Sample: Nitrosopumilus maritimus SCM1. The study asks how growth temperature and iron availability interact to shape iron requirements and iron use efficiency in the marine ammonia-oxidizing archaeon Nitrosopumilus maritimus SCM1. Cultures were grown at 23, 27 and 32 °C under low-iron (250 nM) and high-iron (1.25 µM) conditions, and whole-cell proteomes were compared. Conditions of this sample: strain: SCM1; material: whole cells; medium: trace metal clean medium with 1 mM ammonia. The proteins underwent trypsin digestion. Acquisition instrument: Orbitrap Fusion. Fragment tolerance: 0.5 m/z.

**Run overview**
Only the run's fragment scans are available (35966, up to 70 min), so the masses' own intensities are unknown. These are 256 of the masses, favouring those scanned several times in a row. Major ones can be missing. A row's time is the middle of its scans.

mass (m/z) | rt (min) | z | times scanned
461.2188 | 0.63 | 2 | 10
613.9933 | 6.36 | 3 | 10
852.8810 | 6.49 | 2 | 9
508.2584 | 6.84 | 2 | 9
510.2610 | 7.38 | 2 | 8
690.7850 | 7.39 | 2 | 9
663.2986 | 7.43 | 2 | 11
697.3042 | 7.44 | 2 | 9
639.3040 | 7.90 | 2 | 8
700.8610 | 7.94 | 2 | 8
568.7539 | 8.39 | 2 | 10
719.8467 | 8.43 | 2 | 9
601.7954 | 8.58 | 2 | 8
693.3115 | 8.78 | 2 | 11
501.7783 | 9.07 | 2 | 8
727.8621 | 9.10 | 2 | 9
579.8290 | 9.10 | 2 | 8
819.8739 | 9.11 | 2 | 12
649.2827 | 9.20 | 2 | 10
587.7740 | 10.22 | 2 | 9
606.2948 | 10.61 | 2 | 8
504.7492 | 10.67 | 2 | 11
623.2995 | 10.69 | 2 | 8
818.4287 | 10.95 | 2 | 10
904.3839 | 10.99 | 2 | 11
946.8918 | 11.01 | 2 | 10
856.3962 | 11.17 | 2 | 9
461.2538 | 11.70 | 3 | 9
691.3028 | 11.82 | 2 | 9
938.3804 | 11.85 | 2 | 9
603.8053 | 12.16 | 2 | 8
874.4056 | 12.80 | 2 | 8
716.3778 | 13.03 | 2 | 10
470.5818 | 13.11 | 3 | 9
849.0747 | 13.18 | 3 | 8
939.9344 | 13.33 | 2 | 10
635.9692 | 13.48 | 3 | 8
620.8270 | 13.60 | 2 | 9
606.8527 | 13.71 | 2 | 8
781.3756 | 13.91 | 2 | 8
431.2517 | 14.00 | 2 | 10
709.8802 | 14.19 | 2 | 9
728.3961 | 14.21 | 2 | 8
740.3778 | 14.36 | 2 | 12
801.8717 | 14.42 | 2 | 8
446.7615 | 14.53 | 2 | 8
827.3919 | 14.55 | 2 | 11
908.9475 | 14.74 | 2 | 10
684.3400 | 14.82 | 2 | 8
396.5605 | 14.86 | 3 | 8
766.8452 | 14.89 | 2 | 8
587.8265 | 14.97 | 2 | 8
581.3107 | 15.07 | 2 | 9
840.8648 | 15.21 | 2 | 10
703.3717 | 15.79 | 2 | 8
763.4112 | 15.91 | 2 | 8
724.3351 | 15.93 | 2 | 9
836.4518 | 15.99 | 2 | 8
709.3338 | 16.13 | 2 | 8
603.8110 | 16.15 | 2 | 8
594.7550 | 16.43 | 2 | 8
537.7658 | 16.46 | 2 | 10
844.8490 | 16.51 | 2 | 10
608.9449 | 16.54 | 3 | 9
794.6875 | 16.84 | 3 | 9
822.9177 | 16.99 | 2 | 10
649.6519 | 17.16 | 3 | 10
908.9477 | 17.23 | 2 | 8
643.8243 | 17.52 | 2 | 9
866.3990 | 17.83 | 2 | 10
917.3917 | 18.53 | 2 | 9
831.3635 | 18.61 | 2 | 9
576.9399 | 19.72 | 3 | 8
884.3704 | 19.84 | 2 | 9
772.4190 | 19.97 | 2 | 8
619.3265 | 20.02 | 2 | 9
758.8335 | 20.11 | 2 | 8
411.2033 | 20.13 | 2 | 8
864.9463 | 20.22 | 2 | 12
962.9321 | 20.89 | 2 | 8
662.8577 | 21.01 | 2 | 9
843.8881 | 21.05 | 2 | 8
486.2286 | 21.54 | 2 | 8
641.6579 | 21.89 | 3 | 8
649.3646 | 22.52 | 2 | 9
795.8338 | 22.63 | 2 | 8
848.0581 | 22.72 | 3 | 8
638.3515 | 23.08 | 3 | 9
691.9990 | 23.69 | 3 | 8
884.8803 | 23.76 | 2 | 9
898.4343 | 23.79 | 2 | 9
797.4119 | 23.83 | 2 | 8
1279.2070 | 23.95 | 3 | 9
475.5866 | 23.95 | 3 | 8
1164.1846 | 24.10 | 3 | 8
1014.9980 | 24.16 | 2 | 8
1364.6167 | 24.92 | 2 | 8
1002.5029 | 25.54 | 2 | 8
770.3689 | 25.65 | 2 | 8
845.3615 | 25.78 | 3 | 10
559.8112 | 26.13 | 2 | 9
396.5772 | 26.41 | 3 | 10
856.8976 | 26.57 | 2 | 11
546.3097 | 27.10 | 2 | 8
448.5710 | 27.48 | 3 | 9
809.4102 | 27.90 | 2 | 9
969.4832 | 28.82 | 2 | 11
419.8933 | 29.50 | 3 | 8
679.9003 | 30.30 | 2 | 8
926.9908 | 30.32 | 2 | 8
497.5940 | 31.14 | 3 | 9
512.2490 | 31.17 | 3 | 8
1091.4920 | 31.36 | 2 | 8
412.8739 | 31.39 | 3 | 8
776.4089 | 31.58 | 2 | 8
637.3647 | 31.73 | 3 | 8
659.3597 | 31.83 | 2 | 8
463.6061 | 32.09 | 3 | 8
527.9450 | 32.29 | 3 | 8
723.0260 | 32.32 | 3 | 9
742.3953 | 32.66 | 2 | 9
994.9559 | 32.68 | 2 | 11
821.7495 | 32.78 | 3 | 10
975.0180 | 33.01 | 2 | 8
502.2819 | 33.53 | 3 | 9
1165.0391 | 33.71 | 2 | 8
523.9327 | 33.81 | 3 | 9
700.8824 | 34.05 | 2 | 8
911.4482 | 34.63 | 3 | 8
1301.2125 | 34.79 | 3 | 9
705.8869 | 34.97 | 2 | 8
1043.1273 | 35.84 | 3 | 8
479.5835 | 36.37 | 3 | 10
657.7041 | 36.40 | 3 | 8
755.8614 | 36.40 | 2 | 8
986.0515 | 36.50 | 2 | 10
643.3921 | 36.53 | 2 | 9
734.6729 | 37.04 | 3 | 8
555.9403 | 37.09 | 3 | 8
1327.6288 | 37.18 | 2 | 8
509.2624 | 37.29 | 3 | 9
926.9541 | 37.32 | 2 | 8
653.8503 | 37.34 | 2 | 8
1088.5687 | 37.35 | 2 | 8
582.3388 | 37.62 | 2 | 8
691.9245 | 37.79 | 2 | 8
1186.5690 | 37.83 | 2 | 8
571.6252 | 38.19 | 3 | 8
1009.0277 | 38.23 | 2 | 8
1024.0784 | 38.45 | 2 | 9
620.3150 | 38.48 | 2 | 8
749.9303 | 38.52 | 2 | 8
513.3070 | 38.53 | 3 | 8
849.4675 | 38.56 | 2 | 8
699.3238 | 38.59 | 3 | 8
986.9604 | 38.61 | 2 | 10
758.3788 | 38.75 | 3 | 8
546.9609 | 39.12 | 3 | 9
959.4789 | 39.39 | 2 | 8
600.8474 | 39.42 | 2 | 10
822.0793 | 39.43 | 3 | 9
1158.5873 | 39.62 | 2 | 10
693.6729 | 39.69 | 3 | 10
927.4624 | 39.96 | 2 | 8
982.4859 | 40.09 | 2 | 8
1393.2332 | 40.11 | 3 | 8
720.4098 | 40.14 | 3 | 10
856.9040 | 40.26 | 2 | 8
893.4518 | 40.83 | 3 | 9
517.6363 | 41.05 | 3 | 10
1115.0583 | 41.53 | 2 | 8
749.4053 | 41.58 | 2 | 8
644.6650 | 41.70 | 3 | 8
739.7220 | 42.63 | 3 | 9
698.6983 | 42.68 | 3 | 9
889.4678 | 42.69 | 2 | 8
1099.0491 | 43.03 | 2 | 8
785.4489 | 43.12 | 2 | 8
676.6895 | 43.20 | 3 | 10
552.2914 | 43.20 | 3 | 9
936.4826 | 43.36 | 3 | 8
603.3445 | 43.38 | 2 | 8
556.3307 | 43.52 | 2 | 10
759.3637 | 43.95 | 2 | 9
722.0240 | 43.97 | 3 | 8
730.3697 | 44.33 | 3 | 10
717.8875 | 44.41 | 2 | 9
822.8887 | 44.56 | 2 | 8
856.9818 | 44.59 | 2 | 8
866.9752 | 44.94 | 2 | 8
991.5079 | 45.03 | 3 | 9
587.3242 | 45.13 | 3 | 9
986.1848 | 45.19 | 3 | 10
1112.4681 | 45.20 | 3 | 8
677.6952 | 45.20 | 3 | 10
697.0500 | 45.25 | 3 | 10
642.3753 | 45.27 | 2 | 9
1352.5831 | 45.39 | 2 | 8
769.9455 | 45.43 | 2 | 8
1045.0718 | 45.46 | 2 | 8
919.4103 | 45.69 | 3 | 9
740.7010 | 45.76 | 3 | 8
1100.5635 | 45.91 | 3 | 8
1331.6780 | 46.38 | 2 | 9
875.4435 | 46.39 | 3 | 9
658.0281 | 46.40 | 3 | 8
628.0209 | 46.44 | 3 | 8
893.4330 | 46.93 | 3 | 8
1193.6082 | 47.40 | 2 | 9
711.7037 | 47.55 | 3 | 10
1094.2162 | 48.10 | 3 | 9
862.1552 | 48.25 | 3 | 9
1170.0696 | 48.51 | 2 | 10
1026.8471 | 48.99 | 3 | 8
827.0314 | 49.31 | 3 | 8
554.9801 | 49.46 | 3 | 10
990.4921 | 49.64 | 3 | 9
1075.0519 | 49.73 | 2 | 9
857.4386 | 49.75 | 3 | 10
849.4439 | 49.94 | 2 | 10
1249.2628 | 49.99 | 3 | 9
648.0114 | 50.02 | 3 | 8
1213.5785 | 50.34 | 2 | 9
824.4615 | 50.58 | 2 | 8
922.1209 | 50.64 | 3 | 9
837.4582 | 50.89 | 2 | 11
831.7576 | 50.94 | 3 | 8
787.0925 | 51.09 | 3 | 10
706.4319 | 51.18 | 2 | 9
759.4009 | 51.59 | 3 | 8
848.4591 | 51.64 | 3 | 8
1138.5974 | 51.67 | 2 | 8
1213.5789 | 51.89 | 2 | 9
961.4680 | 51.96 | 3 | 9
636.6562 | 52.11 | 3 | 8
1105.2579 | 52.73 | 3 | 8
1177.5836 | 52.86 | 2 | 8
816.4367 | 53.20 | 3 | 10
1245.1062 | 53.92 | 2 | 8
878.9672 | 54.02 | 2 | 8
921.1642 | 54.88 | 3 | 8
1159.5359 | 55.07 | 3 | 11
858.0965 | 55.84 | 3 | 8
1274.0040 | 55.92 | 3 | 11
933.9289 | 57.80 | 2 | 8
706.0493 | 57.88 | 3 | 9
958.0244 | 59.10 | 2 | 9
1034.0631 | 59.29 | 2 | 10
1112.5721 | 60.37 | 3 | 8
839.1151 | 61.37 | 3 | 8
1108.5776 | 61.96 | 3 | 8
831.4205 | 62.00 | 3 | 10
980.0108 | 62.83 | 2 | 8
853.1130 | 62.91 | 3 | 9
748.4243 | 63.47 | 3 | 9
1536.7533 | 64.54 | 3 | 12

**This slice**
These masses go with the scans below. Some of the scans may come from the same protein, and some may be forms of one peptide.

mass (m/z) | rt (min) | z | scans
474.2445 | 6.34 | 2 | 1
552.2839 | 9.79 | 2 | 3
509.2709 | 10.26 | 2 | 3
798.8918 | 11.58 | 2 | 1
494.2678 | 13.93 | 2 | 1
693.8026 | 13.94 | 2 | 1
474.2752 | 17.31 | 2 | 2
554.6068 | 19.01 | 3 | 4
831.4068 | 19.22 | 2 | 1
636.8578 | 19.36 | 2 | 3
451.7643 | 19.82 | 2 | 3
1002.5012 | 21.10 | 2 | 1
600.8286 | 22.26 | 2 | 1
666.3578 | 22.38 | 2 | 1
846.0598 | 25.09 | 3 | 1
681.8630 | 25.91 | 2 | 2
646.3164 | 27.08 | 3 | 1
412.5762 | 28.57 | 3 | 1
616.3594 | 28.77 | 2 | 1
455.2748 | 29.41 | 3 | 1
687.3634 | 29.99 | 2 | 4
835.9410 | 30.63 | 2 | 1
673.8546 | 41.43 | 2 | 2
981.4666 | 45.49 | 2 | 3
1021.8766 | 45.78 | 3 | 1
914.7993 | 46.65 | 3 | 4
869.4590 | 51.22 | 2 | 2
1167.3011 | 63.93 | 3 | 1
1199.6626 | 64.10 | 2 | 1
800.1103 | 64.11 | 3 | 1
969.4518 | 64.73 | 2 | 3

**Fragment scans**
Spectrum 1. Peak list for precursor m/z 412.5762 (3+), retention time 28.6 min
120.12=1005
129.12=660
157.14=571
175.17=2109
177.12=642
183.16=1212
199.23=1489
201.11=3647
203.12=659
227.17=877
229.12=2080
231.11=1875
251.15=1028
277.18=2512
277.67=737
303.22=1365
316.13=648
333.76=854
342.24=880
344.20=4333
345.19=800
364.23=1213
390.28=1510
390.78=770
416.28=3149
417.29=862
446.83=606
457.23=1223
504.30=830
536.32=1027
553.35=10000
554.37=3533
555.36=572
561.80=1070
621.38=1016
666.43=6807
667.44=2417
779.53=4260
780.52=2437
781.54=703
Proposed peptides: {"IDDILIHLQR": "high"}
From: 2-alkenal reductase (Nmar_0594, A9A361)
Marked peaks: 553.35 is y4+, 666.43 is y5+, 344.20 is b3+, 779.53 is y6+, 201.11 is a2+, 554.37 is y4+ M+1, 416.28 is y3+, 780.52 is y6+ M+1, 667.44 is y5+ M+1, 175.17 is y1+, 229.12 is b2+, 390.28 is y6++, 303.22 is y2+, 457.23 is b4+, 561.80 is y9++, 536.32 is y4-NH3+, 342.24 is b6++, 417.29 is y3+ M+1, 333.76 is y5++, 504.30 is y8++, 316.13 is a3+, 446.83 is y7++, 157.14 is y1-H2O+

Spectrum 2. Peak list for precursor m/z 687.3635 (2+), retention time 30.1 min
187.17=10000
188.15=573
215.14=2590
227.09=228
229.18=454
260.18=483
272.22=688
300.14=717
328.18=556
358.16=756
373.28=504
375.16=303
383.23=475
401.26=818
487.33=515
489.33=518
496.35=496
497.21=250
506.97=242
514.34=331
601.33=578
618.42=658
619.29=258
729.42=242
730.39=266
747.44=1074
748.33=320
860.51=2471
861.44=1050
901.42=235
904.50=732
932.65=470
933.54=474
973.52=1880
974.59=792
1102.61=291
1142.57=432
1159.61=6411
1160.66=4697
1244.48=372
Proposed peptides: {"TIGEILEENDLK": "high"}
From: Small ribosomal subunit protein uS15 (rps15, A9A4V0)
Marked peaks: 187.17 is a2+, 1159.61 is y10+, 1160.66 is y10+ M+1, 215.14 is b2+, 860.51 is y7+, 973.52 is y8+, 747.44 is y6+, 861.44 is y7+ M+1, 401.26 is b4+, 974.59 is y8+ M+1, 358.16 is y3-NH3+, 272.22 is b3+, 618.42 is y5+, 601.33 is y5-NH3+, 489.33 is y4+, 487.33 is y8++, 373.28 is a4+, 496.35 is b5-H2O+, 260.18 is y2+, 383.23 is b4-H2O+, 1142.57 is y10-NH3+, 514.34 is b5+, 748.33 is y6+ M+1, 375.16 is y3+, 1102.61 is y9+, 730.39 is y6-NH3+, 619.29 is y5+ M+1, 729.42 is y6-H2O+

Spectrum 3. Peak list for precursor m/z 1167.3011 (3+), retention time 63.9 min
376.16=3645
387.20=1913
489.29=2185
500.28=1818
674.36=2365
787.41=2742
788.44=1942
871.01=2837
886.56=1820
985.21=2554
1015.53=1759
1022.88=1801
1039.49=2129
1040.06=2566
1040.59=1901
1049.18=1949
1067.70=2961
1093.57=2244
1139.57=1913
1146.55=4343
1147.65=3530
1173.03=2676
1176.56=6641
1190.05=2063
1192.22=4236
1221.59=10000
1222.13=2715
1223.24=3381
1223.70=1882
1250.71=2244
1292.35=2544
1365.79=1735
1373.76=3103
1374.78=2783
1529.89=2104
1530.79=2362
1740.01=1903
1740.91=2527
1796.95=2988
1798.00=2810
Proposed peptides: {"ISSLVTGGGASAGPPLGPALGPLGVNIMEVINAINDK": "fairly high"}
From: Large ribosomal subunit protein uL11 (rpl11, A9A582)
Marked peaks: 1221.59 is y24++, 1146.55 is y10+, 376.16 is y3+, 1147.65 is y10+ M+1, 1373.76 is y12+, 1796.95 is y17+, 1798.00 is y17+ M+1, 1374.78 is y12+ M+1, 787.41 is y7+, 1173.03 is y23++, 1040.06 is y20++, 1740.91 is y16+ M+1, 674.36 is y6+, 1530.79 is y14+ M+1, 489.29 is y4+, 1529.89 is y14+, 1740.01 is y16+, 886.56 is y8+, 500.28 is b5+, 1015.53 is y9+, 1365.79 is b16+

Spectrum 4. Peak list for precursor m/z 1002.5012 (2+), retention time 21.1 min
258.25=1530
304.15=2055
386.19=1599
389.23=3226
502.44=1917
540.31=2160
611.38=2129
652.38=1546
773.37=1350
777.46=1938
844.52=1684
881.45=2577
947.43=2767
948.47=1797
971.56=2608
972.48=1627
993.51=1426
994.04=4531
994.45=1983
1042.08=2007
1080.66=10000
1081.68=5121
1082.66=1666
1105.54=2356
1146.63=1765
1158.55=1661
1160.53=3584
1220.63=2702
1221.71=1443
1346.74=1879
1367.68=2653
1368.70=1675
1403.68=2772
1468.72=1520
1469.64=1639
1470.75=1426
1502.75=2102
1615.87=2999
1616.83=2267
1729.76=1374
Proposed peptides: {"IESEREDVSDVSGVLNQK": "fairly high"}
From: ATPase V (Nmar_0503, A9A1Y6)
Marked peaks: 1160.53 is b10+, 389.23 is y3+, 1615.87 is b15+, 1403.68 is b13+, 881.45 is y16++, 1616.83 is b15+ M+1, 1502.75 is b14+, 502.44 is y4+, 1346.74 is b12+, 844.52 is y8+, 258.25 is y2-NH3+, 993.51 is p-H2O++, 1729.76 is b16+, 773.37 is y14++

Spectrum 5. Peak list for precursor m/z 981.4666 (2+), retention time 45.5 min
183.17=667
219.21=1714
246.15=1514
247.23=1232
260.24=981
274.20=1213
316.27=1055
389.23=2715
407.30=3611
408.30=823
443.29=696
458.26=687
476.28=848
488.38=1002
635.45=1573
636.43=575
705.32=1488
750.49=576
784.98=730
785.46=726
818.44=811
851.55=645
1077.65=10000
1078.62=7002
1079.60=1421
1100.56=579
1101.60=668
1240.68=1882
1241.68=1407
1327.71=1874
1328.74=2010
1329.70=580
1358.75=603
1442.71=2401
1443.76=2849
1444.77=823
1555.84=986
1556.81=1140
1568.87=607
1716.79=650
Proposed peptides: {"FVC[Carbamidomethyl]LDSYPETDFDLLK": "high"}
From: CMP/dCMP deaminase zinc-binding (Nmar_0947, A9A2D2)
Marked peaks: 1077.65 is y9+, 1078.62 is y9+ M+1, 407.30 is b3+, 389.23 is b3-H2O+, 1442.71 is y12+, 1240.68 is y10+, 1327.71 is y11+, 219.21 is a2+, 635.45 is y5+ or b5+, 705.32 is b6-NH3+, 1241.68 is y10+ M+1, 247.23 is b2+, 1556.81 is y13+ M+1, 488.38 is y4+, 1555.84 is y13+, 260.24 is y2+, 408.30 is b3+ M+1, 851.55 is y7+, 750.49 is y6+

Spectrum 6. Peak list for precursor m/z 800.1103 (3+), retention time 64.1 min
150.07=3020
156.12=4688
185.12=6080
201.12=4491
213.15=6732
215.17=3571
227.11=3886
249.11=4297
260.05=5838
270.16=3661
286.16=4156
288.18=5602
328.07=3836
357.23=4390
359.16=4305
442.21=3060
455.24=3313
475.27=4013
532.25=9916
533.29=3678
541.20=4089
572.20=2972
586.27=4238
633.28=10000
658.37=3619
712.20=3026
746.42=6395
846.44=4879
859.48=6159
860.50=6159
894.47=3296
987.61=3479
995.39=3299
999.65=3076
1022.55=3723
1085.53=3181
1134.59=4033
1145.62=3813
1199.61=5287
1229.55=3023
Proposed peptides: {"VLELPDAVGFLVVTVIEDSPASK": "low"}
From: 2-alkenal reductase (Nmar_0594, A9A361), if the peptide is right
Marked peaks: 213.15 is b2+, 185.12 is a2+, 846.44 is y8+, 1145.62 is y11+, 455.24 is b4+, 894.47 is b9+

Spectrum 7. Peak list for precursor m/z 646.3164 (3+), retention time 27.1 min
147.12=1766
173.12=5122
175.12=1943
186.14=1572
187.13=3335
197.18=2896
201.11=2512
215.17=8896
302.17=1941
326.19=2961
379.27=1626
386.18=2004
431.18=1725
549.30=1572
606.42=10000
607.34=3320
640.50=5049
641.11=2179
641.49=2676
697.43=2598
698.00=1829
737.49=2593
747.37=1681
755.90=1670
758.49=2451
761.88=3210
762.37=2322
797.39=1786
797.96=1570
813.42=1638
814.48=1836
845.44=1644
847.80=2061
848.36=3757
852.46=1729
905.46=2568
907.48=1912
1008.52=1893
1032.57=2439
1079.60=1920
Proposed peptides: {"EITAEINEGKWDEKFQ": "high"}
From: Large ribosomal subunit protein uL11 (rpl11, A9A582)
Marked peaks: 215.17 is a2+, 640.50 is p-H2O+++, 848.36 is y14++, 761.88 is y12++, 326.19 is b3-H2O+, 697.43 is y11++, 758.49 is b13++, 641.11 is y10++, 797.39 is y13++, 147.12 is y1+, 852.46 is y6+, 813.42 is b14-H2O++

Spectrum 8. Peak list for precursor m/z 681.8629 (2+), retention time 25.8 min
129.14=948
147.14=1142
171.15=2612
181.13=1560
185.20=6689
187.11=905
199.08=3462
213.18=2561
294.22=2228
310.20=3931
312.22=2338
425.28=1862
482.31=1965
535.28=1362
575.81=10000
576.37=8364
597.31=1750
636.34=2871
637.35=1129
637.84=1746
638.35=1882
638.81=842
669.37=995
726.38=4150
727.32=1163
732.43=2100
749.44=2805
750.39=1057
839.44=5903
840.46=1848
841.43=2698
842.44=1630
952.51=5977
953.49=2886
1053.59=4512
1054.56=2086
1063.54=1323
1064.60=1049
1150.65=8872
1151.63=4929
Proposed peptides: {"IVPTLIEDGDYK": "high"}
From: 2-alkenal reductase (Nmar_0594, A9A361)
Marked peaks: 575.81 is y10++, 1150.65 is y10+, 185.20 is a2+, 952.51 is y8+, 839.44 is y7+, 1151.63 is y10+ M+1, 1053.59 is y9+, 726.38 is y6+, 310.20 is y2+, 953.49 is y8+ M+1, 213.18 is b2+, 1054.56 is y9+ M+1, 482.31 is y4+, 425.28 is y3+, 840.46 is y7+ M+1, 597.31 is y5+, 727.32 is y6+ M+1, 147.14 is y1+, 129.14 is y1-H2O+

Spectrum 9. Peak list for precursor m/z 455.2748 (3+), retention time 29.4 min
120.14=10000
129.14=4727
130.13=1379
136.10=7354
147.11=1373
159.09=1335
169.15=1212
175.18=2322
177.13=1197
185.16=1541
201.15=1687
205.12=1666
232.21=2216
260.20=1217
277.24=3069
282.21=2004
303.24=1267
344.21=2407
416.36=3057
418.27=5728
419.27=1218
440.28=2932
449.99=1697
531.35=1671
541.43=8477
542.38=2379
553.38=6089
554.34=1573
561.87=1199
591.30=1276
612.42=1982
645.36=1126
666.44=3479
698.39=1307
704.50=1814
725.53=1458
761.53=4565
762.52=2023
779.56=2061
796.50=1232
Relative to scan 1, this peptide measures about 128.10 Da heavier. The peaks in common include scan 1's y1+, y2+, y3+, y4+, y5+, y6+ and y9++.
Proposed peptides: {"KIDDILIHLQR": "high"}
From: 2-alkenal reductase (Nmar_0594, A9A361)
Marked peaks: 553.38 is y4+, 666.44 is y5+, 277.24 is y4++, 416.36 is y3+, 175.18 is y1+, 779.56 is y6+, 531.35 is b9++, 554.34 is y4+ M+1, 698.39 is b6+, 303.24 is y2+, 561.87 is y9++

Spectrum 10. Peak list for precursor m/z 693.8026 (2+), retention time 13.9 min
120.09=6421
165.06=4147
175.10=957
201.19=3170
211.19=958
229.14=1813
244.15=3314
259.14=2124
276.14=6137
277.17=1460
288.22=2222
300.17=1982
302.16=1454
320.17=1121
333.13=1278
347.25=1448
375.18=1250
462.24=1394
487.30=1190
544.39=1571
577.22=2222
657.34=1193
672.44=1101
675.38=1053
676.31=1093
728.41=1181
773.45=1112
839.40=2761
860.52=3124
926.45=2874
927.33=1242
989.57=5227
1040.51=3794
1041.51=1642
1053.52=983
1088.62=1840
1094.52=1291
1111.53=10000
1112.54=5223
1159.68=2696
Proposed peptides: {"FQANSFDDETGR": "high"}
From: DNA polymerase II large subunit (polC, A9A3Z0)
Marked peaks: 1111.53 is y10+, 276.14 is b2+, 1112.54 is y10+ M+1, 1040.51 is y9+, 926.45 is y8+, 839.40 is y7+, 577.22 is y5+, 259.14 is b2-NH3+, 1041.51 is y9+ M+1, 347.25 is b3+, 462.24 is y4+, 1094.52 is y10-NH3+, 333.13 is y3+, 927.33 is y8+ M+1, 675.38 is y6-NH3+, 175.10 is y1+

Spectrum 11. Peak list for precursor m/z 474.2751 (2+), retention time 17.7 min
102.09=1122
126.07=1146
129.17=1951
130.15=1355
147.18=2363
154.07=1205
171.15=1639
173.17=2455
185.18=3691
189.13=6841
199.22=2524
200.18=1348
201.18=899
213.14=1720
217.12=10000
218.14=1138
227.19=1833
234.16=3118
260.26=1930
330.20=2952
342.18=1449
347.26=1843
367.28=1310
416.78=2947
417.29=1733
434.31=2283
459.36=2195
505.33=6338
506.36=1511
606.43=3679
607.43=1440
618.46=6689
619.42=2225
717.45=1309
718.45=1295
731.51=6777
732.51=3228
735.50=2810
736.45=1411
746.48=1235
Proposed peptides: {"SELIASISK": "high"}
From: Roadblock/LAMTOR2 domain-containing protein (Nmar_1350, A9A2K7)
Marked peaks: 217.12 is b2+, 189.13 is a2+, 731.51 is y7+, 618.46 is y6+, 505.33 is y5+, 732.51 is y7+ M+1, 234.16 is y2+, 330.20 is b3+, 147.18 is y1+, 434.31 is y4+, 619.42 is y6+ M+1, 129.17 is y1-H2O+, 347.26 is y3+, 417.29 is y4-NH3+, 506.36 is y5+ M+1

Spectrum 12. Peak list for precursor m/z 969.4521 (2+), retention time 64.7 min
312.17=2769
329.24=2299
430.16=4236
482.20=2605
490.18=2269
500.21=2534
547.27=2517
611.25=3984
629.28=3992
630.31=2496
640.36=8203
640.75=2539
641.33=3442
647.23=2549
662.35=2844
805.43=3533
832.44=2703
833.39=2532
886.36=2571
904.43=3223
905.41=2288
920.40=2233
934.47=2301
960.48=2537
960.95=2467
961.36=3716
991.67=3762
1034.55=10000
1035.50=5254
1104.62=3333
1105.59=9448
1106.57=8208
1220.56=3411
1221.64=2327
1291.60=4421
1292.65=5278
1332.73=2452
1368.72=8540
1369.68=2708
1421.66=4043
Proposed peptides: {"GSGASGTEWAGDVTMDAVVK": "fairly high"}
From: Large ribosomal subunit protein uL11 (rpl11, A9A582)
Marked peaks: 1034.55 is y10+, 1105.59 is y11+, 1106.57 is y11+ M+1, 1035.50 is y10+ M+1, 1291.60 is y12+, 629.28 is b8-H2O+, 961.36 is b11+, 904.43 is b10+, 662.35 is y6+, 886.36 is b10-H2O+, 647.23 is b8+, 500.21 is b7-H2O+, 833.39 is b9+, 905.41 is b10+ M+1, 490.18 is a7+

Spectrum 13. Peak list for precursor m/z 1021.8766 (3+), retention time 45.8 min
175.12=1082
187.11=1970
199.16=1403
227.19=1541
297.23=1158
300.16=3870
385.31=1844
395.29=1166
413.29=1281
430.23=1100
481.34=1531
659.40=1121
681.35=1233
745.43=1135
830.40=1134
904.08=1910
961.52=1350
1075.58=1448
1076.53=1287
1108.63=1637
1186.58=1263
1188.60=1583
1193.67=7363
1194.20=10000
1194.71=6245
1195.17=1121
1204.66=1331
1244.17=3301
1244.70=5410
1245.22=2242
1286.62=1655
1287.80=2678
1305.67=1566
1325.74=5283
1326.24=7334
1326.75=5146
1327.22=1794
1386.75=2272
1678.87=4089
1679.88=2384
Proposed peptides: {"EGLIYTPAQLAVKPYLTQDSEIQITDR with an M+1 precursor": "fairly high"}
From: 4Fe-4S ferredoxin iron-sulfur binding domain protein (Nmar_0281, A9A349)
Marked peaks: 1193.67 is y21++, 1325.74 is y23++, 1678.87 is y14+, 300.16 is b3+, 1244.17 is y22++, 1287.80 is y11-H2O+, 1679.88 is y14+ M+1, 187.11 is b2+, 904.08 is y15++, 385.31 is a4+, 1305.67 is y11+, 481.34 is y8++, 961.52 is y8+, 1204.66 is y10+, 413.29 is b4+, 1186.58 is y10-H2O+, 395.29 is b4-H2O+, 745.43 is y6+, 659.40 is b6-H2O+, 175.12 is y1+

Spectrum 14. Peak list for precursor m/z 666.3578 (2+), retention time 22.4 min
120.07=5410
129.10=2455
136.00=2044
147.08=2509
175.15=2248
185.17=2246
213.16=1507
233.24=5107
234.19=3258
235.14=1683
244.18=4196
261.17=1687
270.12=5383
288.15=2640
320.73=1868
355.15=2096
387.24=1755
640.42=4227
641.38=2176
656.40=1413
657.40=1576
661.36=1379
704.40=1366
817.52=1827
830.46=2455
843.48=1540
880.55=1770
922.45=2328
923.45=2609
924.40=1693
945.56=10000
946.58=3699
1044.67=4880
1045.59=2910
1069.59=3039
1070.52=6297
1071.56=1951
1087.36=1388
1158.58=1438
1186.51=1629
Proposed peptides: {"SSLVDSSGIIEPK": "high"}
From: DNA polymerase II large subunit (polC, A9A3Z0)
Marked peaks: 945.56 is y9+, 1070.52 is b11-H2O+, 270.12 is b3-H2O+, 1044.67 is y10+, 244.18 is y2+, 946.58 is y9+ M+1, 1045.59 is y10+ M+1, 288.15 is b3+, 147.08 is y1+ or a2+, 129.10 is y1-H2O+, 830.46 is y8+, 175.15 is b2+, 355.15 is y3-H2O+, 1071.56 is b11-H2O+ M+1, 387.24 is b4+, 657.40 is p-H2O++, 656.40 is y6+

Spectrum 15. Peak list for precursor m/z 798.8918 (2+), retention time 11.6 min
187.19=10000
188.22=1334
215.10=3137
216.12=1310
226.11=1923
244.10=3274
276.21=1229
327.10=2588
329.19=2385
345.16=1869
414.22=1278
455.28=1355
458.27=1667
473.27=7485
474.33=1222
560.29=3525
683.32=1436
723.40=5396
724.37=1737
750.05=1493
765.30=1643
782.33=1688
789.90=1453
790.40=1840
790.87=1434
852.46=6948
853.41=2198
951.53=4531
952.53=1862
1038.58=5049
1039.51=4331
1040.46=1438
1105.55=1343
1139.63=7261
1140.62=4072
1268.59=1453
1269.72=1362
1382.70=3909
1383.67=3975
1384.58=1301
Proposed peptides: {"TINETSVEYSPQTK": "high"}
From: DNA polymerase II large subunit (polC, A9A3Z0)
Marked peaks: 187.19 is a2+, 473.27 is y4+, 1139.63 is y10+, 852.46 is y7+, 723.40 is y6+, 1038.58 is y9+, 951.53 is y8+, 1140.62 is y10+ M+1, 1383.67 is y12+ M+1, 1382.70 is y12+, 560.29 is y5+, 215.10 is b2+, 329.19 is b3+, 853.41 is y7+ M+1, 952.53 is y8+ M+1, 724.37 is y6+ M+1, 458.27 is b4+, 789.90 is p-H2O++, 1268.59 is y11+, 1269.72 is y11+ M+1, 455.28 is y4-H2O+, 474.33 is y4+ M+1

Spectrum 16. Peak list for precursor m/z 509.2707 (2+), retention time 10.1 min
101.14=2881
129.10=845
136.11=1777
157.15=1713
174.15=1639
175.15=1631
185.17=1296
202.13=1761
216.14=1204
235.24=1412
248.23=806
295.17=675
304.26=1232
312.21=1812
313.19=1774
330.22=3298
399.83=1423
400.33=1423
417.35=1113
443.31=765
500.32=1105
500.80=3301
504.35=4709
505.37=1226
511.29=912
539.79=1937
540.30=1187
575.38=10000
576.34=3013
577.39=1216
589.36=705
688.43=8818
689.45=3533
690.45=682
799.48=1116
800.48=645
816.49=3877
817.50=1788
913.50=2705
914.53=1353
Proposed peptides: {"NSQLASIER": "high"}
From: ATPase V (Nmar_0503, A9A1Y6)
Marked peaks: 575.38 is y5+, 688.43 is y6+, 504.35 is y4+, 816.49 is y7+, 689.45 is y6+ M+1, 330.22 is b3+, 576.34 is y5+ M+1, 312.21 is b3-H2O+, 817.50 is y7+ M+1, 202.13 is b2+, 157.15 is y1-H2O+, 174.15 is a2+, 175.15 is y1+, 185.17 is b2-NH3+, 304.26 is y2+, 505.37 is y4+ M+1, 799.48 is y7-NH3+, 417.35 is y3+, 500.32 is p-H2O++, 443.31 is b4+, 800.48 is y7-NH3+ M+1

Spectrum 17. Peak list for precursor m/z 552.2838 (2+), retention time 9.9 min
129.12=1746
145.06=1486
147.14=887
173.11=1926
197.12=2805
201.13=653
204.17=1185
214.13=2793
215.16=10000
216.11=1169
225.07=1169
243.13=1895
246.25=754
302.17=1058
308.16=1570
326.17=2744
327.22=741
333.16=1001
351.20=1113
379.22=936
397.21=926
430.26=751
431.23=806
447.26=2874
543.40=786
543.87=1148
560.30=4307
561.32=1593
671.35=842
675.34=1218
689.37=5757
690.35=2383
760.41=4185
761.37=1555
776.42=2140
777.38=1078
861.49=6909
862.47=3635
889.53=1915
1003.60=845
Proposed peptides: {"EITAEINEGK": "high"}
From: Large ribosomal subunit protein uL11 (rpl11, A9A582)
Marked peaks: 215.16 is a2+, 861.49 is y8+, 689.37 is y6+, 560.30 is y5+, 760.41 is y7+, 862.47 is y8+ M+1, 447.26 is y4+, 326.17 is b3-H2O+, 690.35 is y6+ M+1, 243.13 is b2+, 129.12 is y1-H2O+, 561.32 is y5+ M+1, 761.37 is y7+ M+1, 204.17 is y2+, 225.07 is b2-H2O+, 333.16 is y3+, 397.21 is b4-H2O+, 147.14 is y1+, 671.35 is y6-H2O+, 431.23 is y8++, 430.26 is y4-NH3+

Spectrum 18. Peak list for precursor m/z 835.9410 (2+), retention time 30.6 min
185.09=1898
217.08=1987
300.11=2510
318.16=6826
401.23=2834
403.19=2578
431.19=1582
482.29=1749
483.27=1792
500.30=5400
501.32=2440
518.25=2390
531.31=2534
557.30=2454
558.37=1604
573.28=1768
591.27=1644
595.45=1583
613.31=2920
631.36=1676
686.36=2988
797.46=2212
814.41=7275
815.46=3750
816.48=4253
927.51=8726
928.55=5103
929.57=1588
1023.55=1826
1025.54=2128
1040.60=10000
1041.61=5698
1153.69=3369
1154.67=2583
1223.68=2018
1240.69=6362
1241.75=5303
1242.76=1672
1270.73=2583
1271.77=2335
Proposed peptides: {"TTDISIILQERPNGN": "high"}
From: 2-alkenal reductase (Nmar_0594, A9A361)
Marked peaks: 1040.60 is y9+, 927.51 is y8+, 814.41 is y7+, 318.16 is b3+, 1240.69 is y11+, 1041.61 is y9+ M+1, 500.30 is b5-H2O+, 1241.75 is y11+ M+1, 928.55 is y8+ M+1, 815.46 is y7+ M+1, 1153.69 is y10+, 686.36 is y6+, 613.31 is b6-H2O+, 401.23 is y4+, 1154.67 is y10+ M+1, 1270.73 is b11+, 403.19 is a4+, 300.11 is b3-H2O+, 557.30 is y5+, 501.32 is b5-H2O+ M+1, 518.25 is b5+, 1271.77 is b11+ M+1, 797.46 is y7-NH3+, 1223.68 is y11-NH3+, 185.09 is b2-H2O+, 1023.55 is y9-NH3+, 631.36 is b6+, 431.19 is b4+

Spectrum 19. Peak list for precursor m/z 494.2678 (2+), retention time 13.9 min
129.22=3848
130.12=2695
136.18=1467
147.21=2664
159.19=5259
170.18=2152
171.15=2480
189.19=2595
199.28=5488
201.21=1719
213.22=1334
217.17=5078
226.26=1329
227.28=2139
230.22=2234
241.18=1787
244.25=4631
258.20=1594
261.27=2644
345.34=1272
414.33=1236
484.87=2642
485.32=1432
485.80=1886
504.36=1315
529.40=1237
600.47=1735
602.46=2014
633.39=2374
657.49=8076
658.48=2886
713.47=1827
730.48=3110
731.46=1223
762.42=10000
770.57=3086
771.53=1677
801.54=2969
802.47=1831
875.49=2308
Proposed peptides: {"WAQELVNK": "high"}
From: CMP/dCMP deaminase zinc-binding (Nmar_0947, A9A2D2)
Marked peaks: 244.25 is y2-NH3+, 129.22 is y1-H2O+, 730.48 is y6+, 801.54 is y7+, 147.21 is y1+, 261.27 is y2+, 230.22 is a2+, 602.46 is y5+, 802.47 is y7+ M+1, 713.47 is y6-NH3+, 258.20 is b2+, 485.32 is p-H2O++, 731.46 is y6+ M+1

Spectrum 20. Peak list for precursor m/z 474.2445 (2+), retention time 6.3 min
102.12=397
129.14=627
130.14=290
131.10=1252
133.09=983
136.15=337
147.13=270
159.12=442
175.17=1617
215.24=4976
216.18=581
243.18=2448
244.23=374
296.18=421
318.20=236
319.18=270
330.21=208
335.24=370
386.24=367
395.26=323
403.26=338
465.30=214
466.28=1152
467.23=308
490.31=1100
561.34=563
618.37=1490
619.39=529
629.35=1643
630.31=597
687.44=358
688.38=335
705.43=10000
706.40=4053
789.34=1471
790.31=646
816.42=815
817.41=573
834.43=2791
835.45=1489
Proposed peptides: {"IESGASLDR": "high"}
From: CMP/dCMP deaminase zinc-binding (Nmar_0947, A9A2D2)
Marked peaks: 705.43 is y7+, 215.24 is a2+, 706.40 is y7+ M+1, 834.43 is y8+, 243.18 is b2+, 175.17 is y1+, 618.37 is y6+, 835.45 is y8+ M+1, 490.31 is y4+, 816.42 is y8-H2O+, 561.34 is y5+, 619.39 is y6+ M+1, 386.24 is y3-NH3+, 687.44 is y7-H2O+, 403.26 is y3+, 465.30 is p-H2O++, 330.21 is b3+

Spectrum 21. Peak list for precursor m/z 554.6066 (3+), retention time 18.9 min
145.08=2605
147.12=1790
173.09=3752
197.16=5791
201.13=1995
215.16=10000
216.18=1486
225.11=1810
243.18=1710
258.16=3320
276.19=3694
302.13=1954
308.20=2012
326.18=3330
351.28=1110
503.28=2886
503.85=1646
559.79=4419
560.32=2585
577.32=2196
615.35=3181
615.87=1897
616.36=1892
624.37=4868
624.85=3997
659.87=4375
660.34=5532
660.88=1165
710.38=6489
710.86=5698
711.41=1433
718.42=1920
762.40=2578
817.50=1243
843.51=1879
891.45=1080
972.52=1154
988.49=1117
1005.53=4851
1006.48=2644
Against scan 7, the neutral mass is about 275.13 Da lighter. Moved by the same mass, divided by the ion's charge: scan 7's y6+ to 577.32 (y4+ here), y10++ to 503.28 (y8++ here), y11++ to 559.79 (y9++ here), y12++ to 624.37 (y10++ here), y13++ to 659.87 (y11++ here).
Proposed peptides: {"EITAEINEGKWDEK": "high"}
From: Large ribosomal subunit protein uL11 (rpl11, A9A582)
Marked peaks: 215.16 is a2+, 710.38 is y12++, 624.37 is y10++, 1005.53 is y8+, 559.79 is y9++, 659.87 is y11++, 276.19 is y2+, 326.18 is b3-H2O+, 503.28 is y8++, 1006.48 is y8+ M+1, 762.40 is y6+, 577.32 is y4+, 225.11 is b2-H2O+, 147.12 is y1+, 243.18 is b2+, 988.49 is y8-NH3+, 891.45 is y7+

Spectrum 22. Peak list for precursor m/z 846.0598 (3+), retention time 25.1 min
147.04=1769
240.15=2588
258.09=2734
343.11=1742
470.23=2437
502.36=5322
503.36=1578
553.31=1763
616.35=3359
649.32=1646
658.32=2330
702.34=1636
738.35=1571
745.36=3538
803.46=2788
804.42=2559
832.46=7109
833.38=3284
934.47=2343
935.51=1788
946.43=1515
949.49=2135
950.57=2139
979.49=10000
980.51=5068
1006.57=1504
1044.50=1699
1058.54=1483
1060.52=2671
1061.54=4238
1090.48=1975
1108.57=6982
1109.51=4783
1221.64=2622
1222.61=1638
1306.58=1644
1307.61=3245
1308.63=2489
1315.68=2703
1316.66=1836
Proposed peptides: {"EKEAIEQTEQEIEFSENPEEK": "high"}
From: ATPase V (Nmar_0503, A9A1Y6)
Marked peaks: 979.49 is y8+, 832.46 is y7+, 1108.57 is y9+, 502.36 is y4+, 980.51 is y8+ M+1, 1109.51 is y9+ M+1, 745.36 is y6+, 616.35 is y5+, 833.38 is y7+ M+1, 803.46 is y20+++, 1315.68 is b11+, 1221.64 is y10+, 240.15 is b2-H2O+, 658.32 is b11++, 1090.48 is y9-H2O+, 1316.66 is b11+ M+1, 147.04 is y1+, 553.31 is b5-H2O+, 649.32 is b11-H2O++, 1222.61 is y10+ M+1, 503.36 is y4+ M+1, 1058.54 is b9+

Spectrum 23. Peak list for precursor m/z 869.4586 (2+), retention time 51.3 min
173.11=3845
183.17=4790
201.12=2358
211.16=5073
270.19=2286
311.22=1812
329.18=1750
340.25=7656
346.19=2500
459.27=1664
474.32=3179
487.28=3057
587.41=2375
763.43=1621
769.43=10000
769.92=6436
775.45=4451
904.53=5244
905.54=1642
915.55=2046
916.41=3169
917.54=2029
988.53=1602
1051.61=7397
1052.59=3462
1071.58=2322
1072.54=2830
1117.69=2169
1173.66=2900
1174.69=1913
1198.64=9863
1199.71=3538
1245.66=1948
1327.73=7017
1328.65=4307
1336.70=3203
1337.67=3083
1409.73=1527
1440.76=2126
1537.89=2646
Proposed peptides: {"SLPLEFFESTLQQAK": "high"}
From: DNA polymerase II large subunit (polC, A9A3Z0)
Marked peaks: 769.43 is y13++, 1198.64 is y10+, 1051.61 is y9+, 1327.73 is y11+, 904.53 is y8+, 183.17 is b2-H2O+, 775.45 is y7+, 1328.65 is y11+ M+1, 173.11 is a2+, 1199.71 is y10+ M+1, 1052.59 is y9+ M+1, 474.32 is y4+, 1537.89 is y13+, 346.19 is y3+, 587.41 is y5+, 201.12 is b2+, 270.19 is a3+, 1440.76 is y12+, 329.18 is y3-NH3+, 905.54 is y8+ M+1

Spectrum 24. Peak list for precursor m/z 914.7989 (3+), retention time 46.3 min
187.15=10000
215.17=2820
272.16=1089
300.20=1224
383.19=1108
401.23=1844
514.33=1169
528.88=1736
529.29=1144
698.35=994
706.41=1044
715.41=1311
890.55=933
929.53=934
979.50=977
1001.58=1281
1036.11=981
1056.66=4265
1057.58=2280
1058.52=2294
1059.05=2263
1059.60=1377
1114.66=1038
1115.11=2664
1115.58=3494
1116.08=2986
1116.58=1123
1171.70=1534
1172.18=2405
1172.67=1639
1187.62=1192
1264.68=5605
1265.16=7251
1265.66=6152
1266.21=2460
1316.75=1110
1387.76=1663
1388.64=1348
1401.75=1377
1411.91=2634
Relative to scan 2, this peptide measures about 1368.66 Da heavier. The peaks in common include that scan's b2+, b3+, b4+ and b5+. Moved by the same mass, divided by the ion's charge: that scan's y8++ to 1171.70 (y20++ here).
Proposed peptides: {"TIGEILEENDLKAEMPEDLENIVK": "high"}
From: Small ribosomal subunit protein uS15 (rps15, A9A4V0)
Marked peaks: 187.15 is a2+, 1264.68 is y22++, 1056.66 is y9+, 215.17 is b2+, 1115.11 is y19++, 1058.52 is y18++, 1057.58 is y9+ M+1, 401.23 is b4+, 528.88 is y9++, 1387.76 is y12+, 1171.70 is y20++, 1388.64 is y12+ M+1, 715.41 is y6+, 1187.62 is y10+, 514.33 is b5+, 1316.75 is y11+, 383.19 is b4-H2O+, 272.16 is b3+, 706.41 is y18+++, 1114.66 is b10+, 698.35 is y6-NH3+, 929.53 is y16++

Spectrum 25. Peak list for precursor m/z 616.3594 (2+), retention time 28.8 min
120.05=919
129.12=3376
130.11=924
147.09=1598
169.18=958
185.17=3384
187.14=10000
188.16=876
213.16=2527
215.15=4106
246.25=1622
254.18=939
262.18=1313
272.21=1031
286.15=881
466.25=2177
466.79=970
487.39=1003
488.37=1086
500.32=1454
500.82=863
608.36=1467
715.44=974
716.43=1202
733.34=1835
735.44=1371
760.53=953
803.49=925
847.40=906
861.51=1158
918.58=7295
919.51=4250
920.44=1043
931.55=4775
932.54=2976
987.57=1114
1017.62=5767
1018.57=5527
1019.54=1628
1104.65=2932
Proposed peptides: {"TIVGTC[Carbamidomethyl]LALGVK": "high"}
From: Large ribosomal subunit protein uL11 (rpl11, A9A582)
Marked peaks: 187.14 is a2+, 918.58 is y9+, 1017.62 is y10+, 919.51 is y9+ M+1, 215.15 is b2+, 129.12 is y1-H2O+, 246.25 is y2+, 147.09 is y1+, 500.32 is y10-H2O++, 861.51 is y8+, 487.39 is y5+, 760.53 is y7+, 286.15 is a3+ or y3-NH3+

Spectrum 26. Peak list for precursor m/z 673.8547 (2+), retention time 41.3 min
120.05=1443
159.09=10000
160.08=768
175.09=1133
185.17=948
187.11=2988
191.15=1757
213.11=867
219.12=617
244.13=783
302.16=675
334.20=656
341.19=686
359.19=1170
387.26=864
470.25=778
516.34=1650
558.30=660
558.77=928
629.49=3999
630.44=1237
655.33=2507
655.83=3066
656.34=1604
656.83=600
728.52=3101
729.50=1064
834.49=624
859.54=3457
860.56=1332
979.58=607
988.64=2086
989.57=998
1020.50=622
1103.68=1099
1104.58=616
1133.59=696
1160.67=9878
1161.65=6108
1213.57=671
Proposed peptides: {"SVGDEMVLEVLR": "high"}
From: 2-alkenal reductase (Nmar_0594, A9A361)
Marked peaks: 159.09 is a2+, 1160.67 is y10+, 1161.65 is y10+ M+1, 629.49 is y5+, 859.54 is y7+, 728.52 is y6+, 187.11 is b2+, 988.64 is y8+, 516.34 is y4+, 860.56 is y7+ M+1, 630.44 is y5+ M+1, 359.19 is b4+, 175.09 is y1+, 1103.68 is y9+, 729.50 is y6+ M+1, 989.57 is y8+ M+1, 387.26 is y3+, 244.13 is b3+, 470.25 is b5-H2O+, 341.19 is b4-H2O+, 1104.58 is y9+ M+1

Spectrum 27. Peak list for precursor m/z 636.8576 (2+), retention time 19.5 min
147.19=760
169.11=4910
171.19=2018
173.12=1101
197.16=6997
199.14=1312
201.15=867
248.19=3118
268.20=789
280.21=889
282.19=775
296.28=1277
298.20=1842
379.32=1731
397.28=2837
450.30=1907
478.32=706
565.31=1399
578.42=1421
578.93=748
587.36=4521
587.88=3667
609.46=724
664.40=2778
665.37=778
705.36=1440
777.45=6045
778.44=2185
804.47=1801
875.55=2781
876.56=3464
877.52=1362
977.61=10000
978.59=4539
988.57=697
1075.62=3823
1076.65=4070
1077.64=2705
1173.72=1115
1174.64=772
Proposed peptides: {"VPVTVIVDSDTK": "high"}
From: Large ribosomal subunit protein uL11 (rpl11, A9A582)
Marked peaks: 977.61 is y9+, 197.16 is b2+, 777.45 is y7+, 169.11 is a2+, 978.59 is y9+ M+1, 587.36 is y11++, 1076.65 is y10+, 876.56 is y8+, 248.19 is y2+, 397.28 is b4+, 664.40 is y6+, 1077.64 is y10+ M+1, 778.44 is y7+ M+1, 450.30 is y4+, 379.32 is b4-H2O+, 578.42 is y11-H2O++, 565.31 is y5+, 877.52 is y8+ M+1, 296.28 is b3+, 1173.72 is y11+, 268.20 is a3+, 665.37 is y6+ M+1, 1174.64 is y11+ M+1, 147.19 is y1+, 609.46 is b6+, 478.32 is b5-H2O+

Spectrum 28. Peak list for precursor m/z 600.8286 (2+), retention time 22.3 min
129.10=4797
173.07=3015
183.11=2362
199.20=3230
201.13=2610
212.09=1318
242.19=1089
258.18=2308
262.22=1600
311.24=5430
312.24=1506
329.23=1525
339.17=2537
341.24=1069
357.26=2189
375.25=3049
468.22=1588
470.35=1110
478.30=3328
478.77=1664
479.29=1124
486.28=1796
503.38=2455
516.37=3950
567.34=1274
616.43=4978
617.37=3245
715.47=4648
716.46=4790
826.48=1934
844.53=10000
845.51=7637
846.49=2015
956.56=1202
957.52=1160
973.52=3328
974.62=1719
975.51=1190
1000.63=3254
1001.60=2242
Proposed peptides: {"EAGVEVIQLDK": "high"}
From: CMP/dCMP deaminase zinc-binding (Nmar_0947, A9A2D2)
Marked peaks: 844.53 is y7+, 616.43 is y5+, 129.10 is y1-H2O+, 715.47 is y6+, 1000.63 is y9+, 375.25 is y3+, 173.07 is a2+, 201.13 is b2+, 339.17 is b4-H2O+, 503.38 is y4+, 183.11 is b2-H2O+, 258.18 is b3+, 1001.60 is y9+ M+1, 357.26 is b4+, 826.48 is b8+, 486.28 is b5+, 262.22 is y2+, 468.22 is b5-H2O+, 329.23 is a4+, 567.34 is b6-H2O+

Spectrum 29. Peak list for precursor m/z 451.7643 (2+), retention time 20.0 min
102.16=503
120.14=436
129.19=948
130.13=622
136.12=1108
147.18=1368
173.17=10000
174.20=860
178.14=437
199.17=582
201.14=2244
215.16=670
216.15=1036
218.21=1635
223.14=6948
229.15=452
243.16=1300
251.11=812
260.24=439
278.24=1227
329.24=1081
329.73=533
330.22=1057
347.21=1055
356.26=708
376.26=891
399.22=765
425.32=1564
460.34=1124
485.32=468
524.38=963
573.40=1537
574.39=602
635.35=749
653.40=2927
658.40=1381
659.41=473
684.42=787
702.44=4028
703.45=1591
Proposed peptides: {"SLELIEAK": "high"}
From: Small ribosomal subunit protein uS15 (rps15, A9A4V0)
Marked peaks: 173.17 is a2+, 702.44 is y6+, 201.14 is b2+, 218.21 is y2+, 703.45 is y6+ M+1, 425.32 is b4-H2O+, 573.40 is y5+, 147.18 is y1+, 278.24 is y5-H2O++, 460.34 is y4+, 329.24 is y3-H2O+, 347.21 is y3+, 129.19 is y1-H2O+, 684.42 is y6-H2O+, 574.39 is y5+ M+1

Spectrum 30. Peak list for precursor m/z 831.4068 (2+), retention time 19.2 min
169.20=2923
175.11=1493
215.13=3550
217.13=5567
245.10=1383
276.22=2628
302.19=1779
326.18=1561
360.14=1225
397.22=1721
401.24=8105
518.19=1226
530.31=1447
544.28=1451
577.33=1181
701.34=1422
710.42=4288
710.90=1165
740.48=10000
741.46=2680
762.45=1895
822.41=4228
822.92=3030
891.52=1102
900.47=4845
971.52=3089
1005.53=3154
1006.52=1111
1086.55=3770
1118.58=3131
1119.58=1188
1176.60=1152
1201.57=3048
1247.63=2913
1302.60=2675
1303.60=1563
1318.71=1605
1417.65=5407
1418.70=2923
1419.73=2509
The same neutral mass as scan 21, at another charge and at about the same time. Recurring here: scan 21's y2+, y4+, y6+, y7+, y8+ and y12++.
Proposed peptides: {"EITAEINEGKWDEK": "high"}
From: Large ribosomal subunit protein uL11 (rpl11, A9A582)
Marked peaks: 900.47 is b8+, 710.42 is y12++, 822.41 is p-H2O++, 215.13 is a2+, 1005.53 is y8+, 1118.58 is y9+, 1247.63 is y10+, 276.22 is y2+, 1419.73 is y12+, 762.45 is y6+, 397.22 is b4-H2O+, 1318.71 is y11+, 326.18 is b3-H2O+, 544.28 is b5+, 1119.58 is y9+ M+1, 577.33 is y4+, 1006.52 is y8+ M+1, 891.52 is y7+

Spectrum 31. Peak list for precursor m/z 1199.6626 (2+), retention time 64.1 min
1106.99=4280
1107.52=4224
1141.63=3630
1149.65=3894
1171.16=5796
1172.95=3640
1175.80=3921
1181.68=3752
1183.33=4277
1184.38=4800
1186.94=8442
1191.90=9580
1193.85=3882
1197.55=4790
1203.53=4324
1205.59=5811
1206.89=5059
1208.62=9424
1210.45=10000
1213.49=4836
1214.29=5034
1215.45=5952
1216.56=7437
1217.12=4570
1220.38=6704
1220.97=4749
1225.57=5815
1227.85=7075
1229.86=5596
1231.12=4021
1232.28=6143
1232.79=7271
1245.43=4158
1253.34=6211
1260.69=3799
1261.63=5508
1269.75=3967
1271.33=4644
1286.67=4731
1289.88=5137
Proposed peptides: no confident match

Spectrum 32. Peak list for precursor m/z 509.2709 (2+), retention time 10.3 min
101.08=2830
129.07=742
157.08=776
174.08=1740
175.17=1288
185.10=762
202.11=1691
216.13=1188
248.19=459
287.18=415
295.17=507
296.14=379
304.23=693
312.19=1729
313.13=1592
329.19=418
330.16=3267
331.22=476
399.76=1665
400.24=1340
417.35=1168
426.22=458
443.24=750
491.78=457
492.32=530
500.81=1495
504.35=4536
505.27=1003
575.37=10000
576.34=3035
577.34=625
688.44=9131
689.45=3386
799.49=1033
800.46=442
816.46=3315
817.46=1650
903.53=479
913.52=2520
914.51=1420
Same precursor as scan 16 and at about the same time. Shared peaks include that scan's b4+, y1+, y2+, y3+, y4+, y5+, y6+ and y7+.
Proposed peptides: {"NSQLASIER": "high"}
From: ATPase V (Nmar_0503, A9A1Y6)
Marked peaks: 575.37 is y5+, 688.44 is y6+, 504.35 is y4+, 689.45 is y6+ M+1, 816.46 is y7+, 330.16 is b3+, 576.34 is y5+ M+1, 174.08 is a2+, 312.19 is b3-H2O+, 202.11 is b2+, 399.76 is y7-H2O++, 817.46 is y7+ M+1, 400.24 is y3-NH3+, 175.17 is y1+, 417.35 is y3+, 799.49 is y7-NH3+, 505.27 is y4+ M+1, 157.08 is y1-H2O+, 185.10 is b2-NH3+, 443.24 is b4+, 304.23 is y2+, 903.53 is y8+, 426.22 is b4-NH3+, 800.46 is y7-NH3+ M+1, 287.18 is y2-NH3+

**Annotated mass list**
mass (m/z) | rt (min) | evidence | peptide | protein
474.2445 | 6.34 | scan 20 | IESGASLDR | CMP/dCMP deaminase zinc-binding (A9A2D2)
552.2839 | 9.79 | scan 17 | EITAEINEGK | rpl11
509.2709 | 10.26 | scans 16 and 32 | NSQLASIER | ATPase V (A9A1Y6)
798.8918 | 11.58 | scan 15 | TINETSVEYSPQTK | polC
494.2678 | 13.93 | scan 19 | WAQELVNK | CMP/dCMP deaminase zinc-binding (A9A2D2)
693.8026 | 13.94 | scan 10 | FQANSFDDETGR | polC
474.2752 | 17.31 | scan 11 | SELIASISK | Roadblock/LAMTOR2 domain-containing protein (A9A2K7)
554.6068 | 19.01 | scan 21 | EITAEINEGKWDEK | rpl11
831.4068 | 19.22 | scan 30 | EITAEINEGKWDEK | rpl11
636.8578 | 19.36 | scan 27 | VPVTVIVDSDTK | rpl11
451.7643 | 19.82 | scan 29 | SLELIEAK | rps15
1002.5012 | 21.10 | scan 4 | IESEREDVSDVSGVLNQK | ATPase V (A9A1Y6)
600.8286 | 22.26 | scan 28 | EAGVEVIQLDK | CMP/dCMP deaminase zinc-binding (A9A2D2)
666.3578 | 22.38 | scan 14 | SSLVDSSGIIEPK | polC
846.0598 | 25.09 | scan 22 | EKEAIEQTEQEIEFSENPEEK | ATPase V (A9A1Y6)
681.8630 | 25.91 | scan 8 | IVPTLIEDGDYK | 2-alkenal reductase (A9A361)
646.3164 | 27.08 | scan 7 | EITAEINEGKWDEKFQ | rpl11
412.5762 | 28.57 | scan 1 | IDDILIHLQR | 2-alkenal reductase (A9A361)
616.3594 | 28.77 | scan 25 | TIVGTC[Carbamidomethyl]LALGVK | rpl11
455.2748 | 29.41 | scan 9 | KIDDILIHLQR | 2-alkenal reductase (A9A361)
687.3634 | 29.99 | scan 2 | TIGEILEENDLK | rps15
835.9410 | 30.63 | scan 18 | TTDISIILQERPNGN | 2-alkenal reductase (A9A361)
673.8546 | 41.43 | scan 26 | SVGDEMVLEVLR | 2-alkenal reductase (A9A361)
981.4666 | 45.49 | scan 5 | FVC[Carbamidomethyl]LDSYPETDFDLLK | CMP/dCMP deaminase zinc-binding (A9A2D2)
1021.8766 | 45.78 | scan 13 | EGLIYTPAQLAVKPYLTQDSEIQITDR with an M+1 precursor | 4Fe-4S ferredoxin iron-sulfur binding domain protein (A9A349)
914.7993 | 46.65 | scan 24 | TIGEILEENDLKAEMPEDLENIVK | rps15
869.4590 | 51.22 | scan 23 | SLPLEFFESTLQQAK | polC
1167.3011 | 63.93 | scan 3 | ISSLVTGGGASAGPPLGPALGPLGVNIMEVINAINDK | rpl11
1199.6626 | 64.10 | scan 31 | unknown | -
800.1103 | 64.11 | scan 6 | VLELPDAVGFLVVTVIEDSPASK (uncertain) | 2-alkenal reductase (A9A361), if the peptide is right
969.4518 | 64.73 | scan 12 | GSGASGTEWAGDVTMDAVVK | rpl11

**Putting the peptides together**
- Scans 1, 8, 9, 18 and 26: 5 peptides of 2-alkenal reductase (Nmar_0594, A9A361). These scans cover residues 252-263, 337-347, 350-361 and 365-379 of its 379 residues. Scan 6 may belong here too.
- Scans 2, 24 and 29: 3 peptides of Small ribosomal subunit protein uS15 (rps15, A9A4V0). These scans cover residues 70-93 and 114-121 of its 149 residues.
- Scans 3, 7, 12, 17, 21, 25, 27 and 30: 7 peptides of Large ribosomal subunit protein uL11 (rpl11, A9A582). These scans cover residues 6-42, 51-62, 86-105, 125-136 and 144-159 of its 159 residues.
- Scans 4, 16, 22 and 32: 3 peptides of ATPase V (Nmar_0503, A9A1Y6). These scans cover residues 54-80 and 92-112 of its 317 residues.
- Scans 5, 19, 20 and 28: 4 peptides of CMP/dCMP deaminase zinc-binding (Nmar_0947, A9A2D2). These scans cover residues 99-107, 157-183 and 189-196 of its 200 residues.
- Scans 10, 14, 15 and 23: 4 peptides of DNA polymerase II large subunit (polC, A9A3Z0). These scans cover residues 42-54, 184-195, 507-520 and 935-949 of its 1125 residues.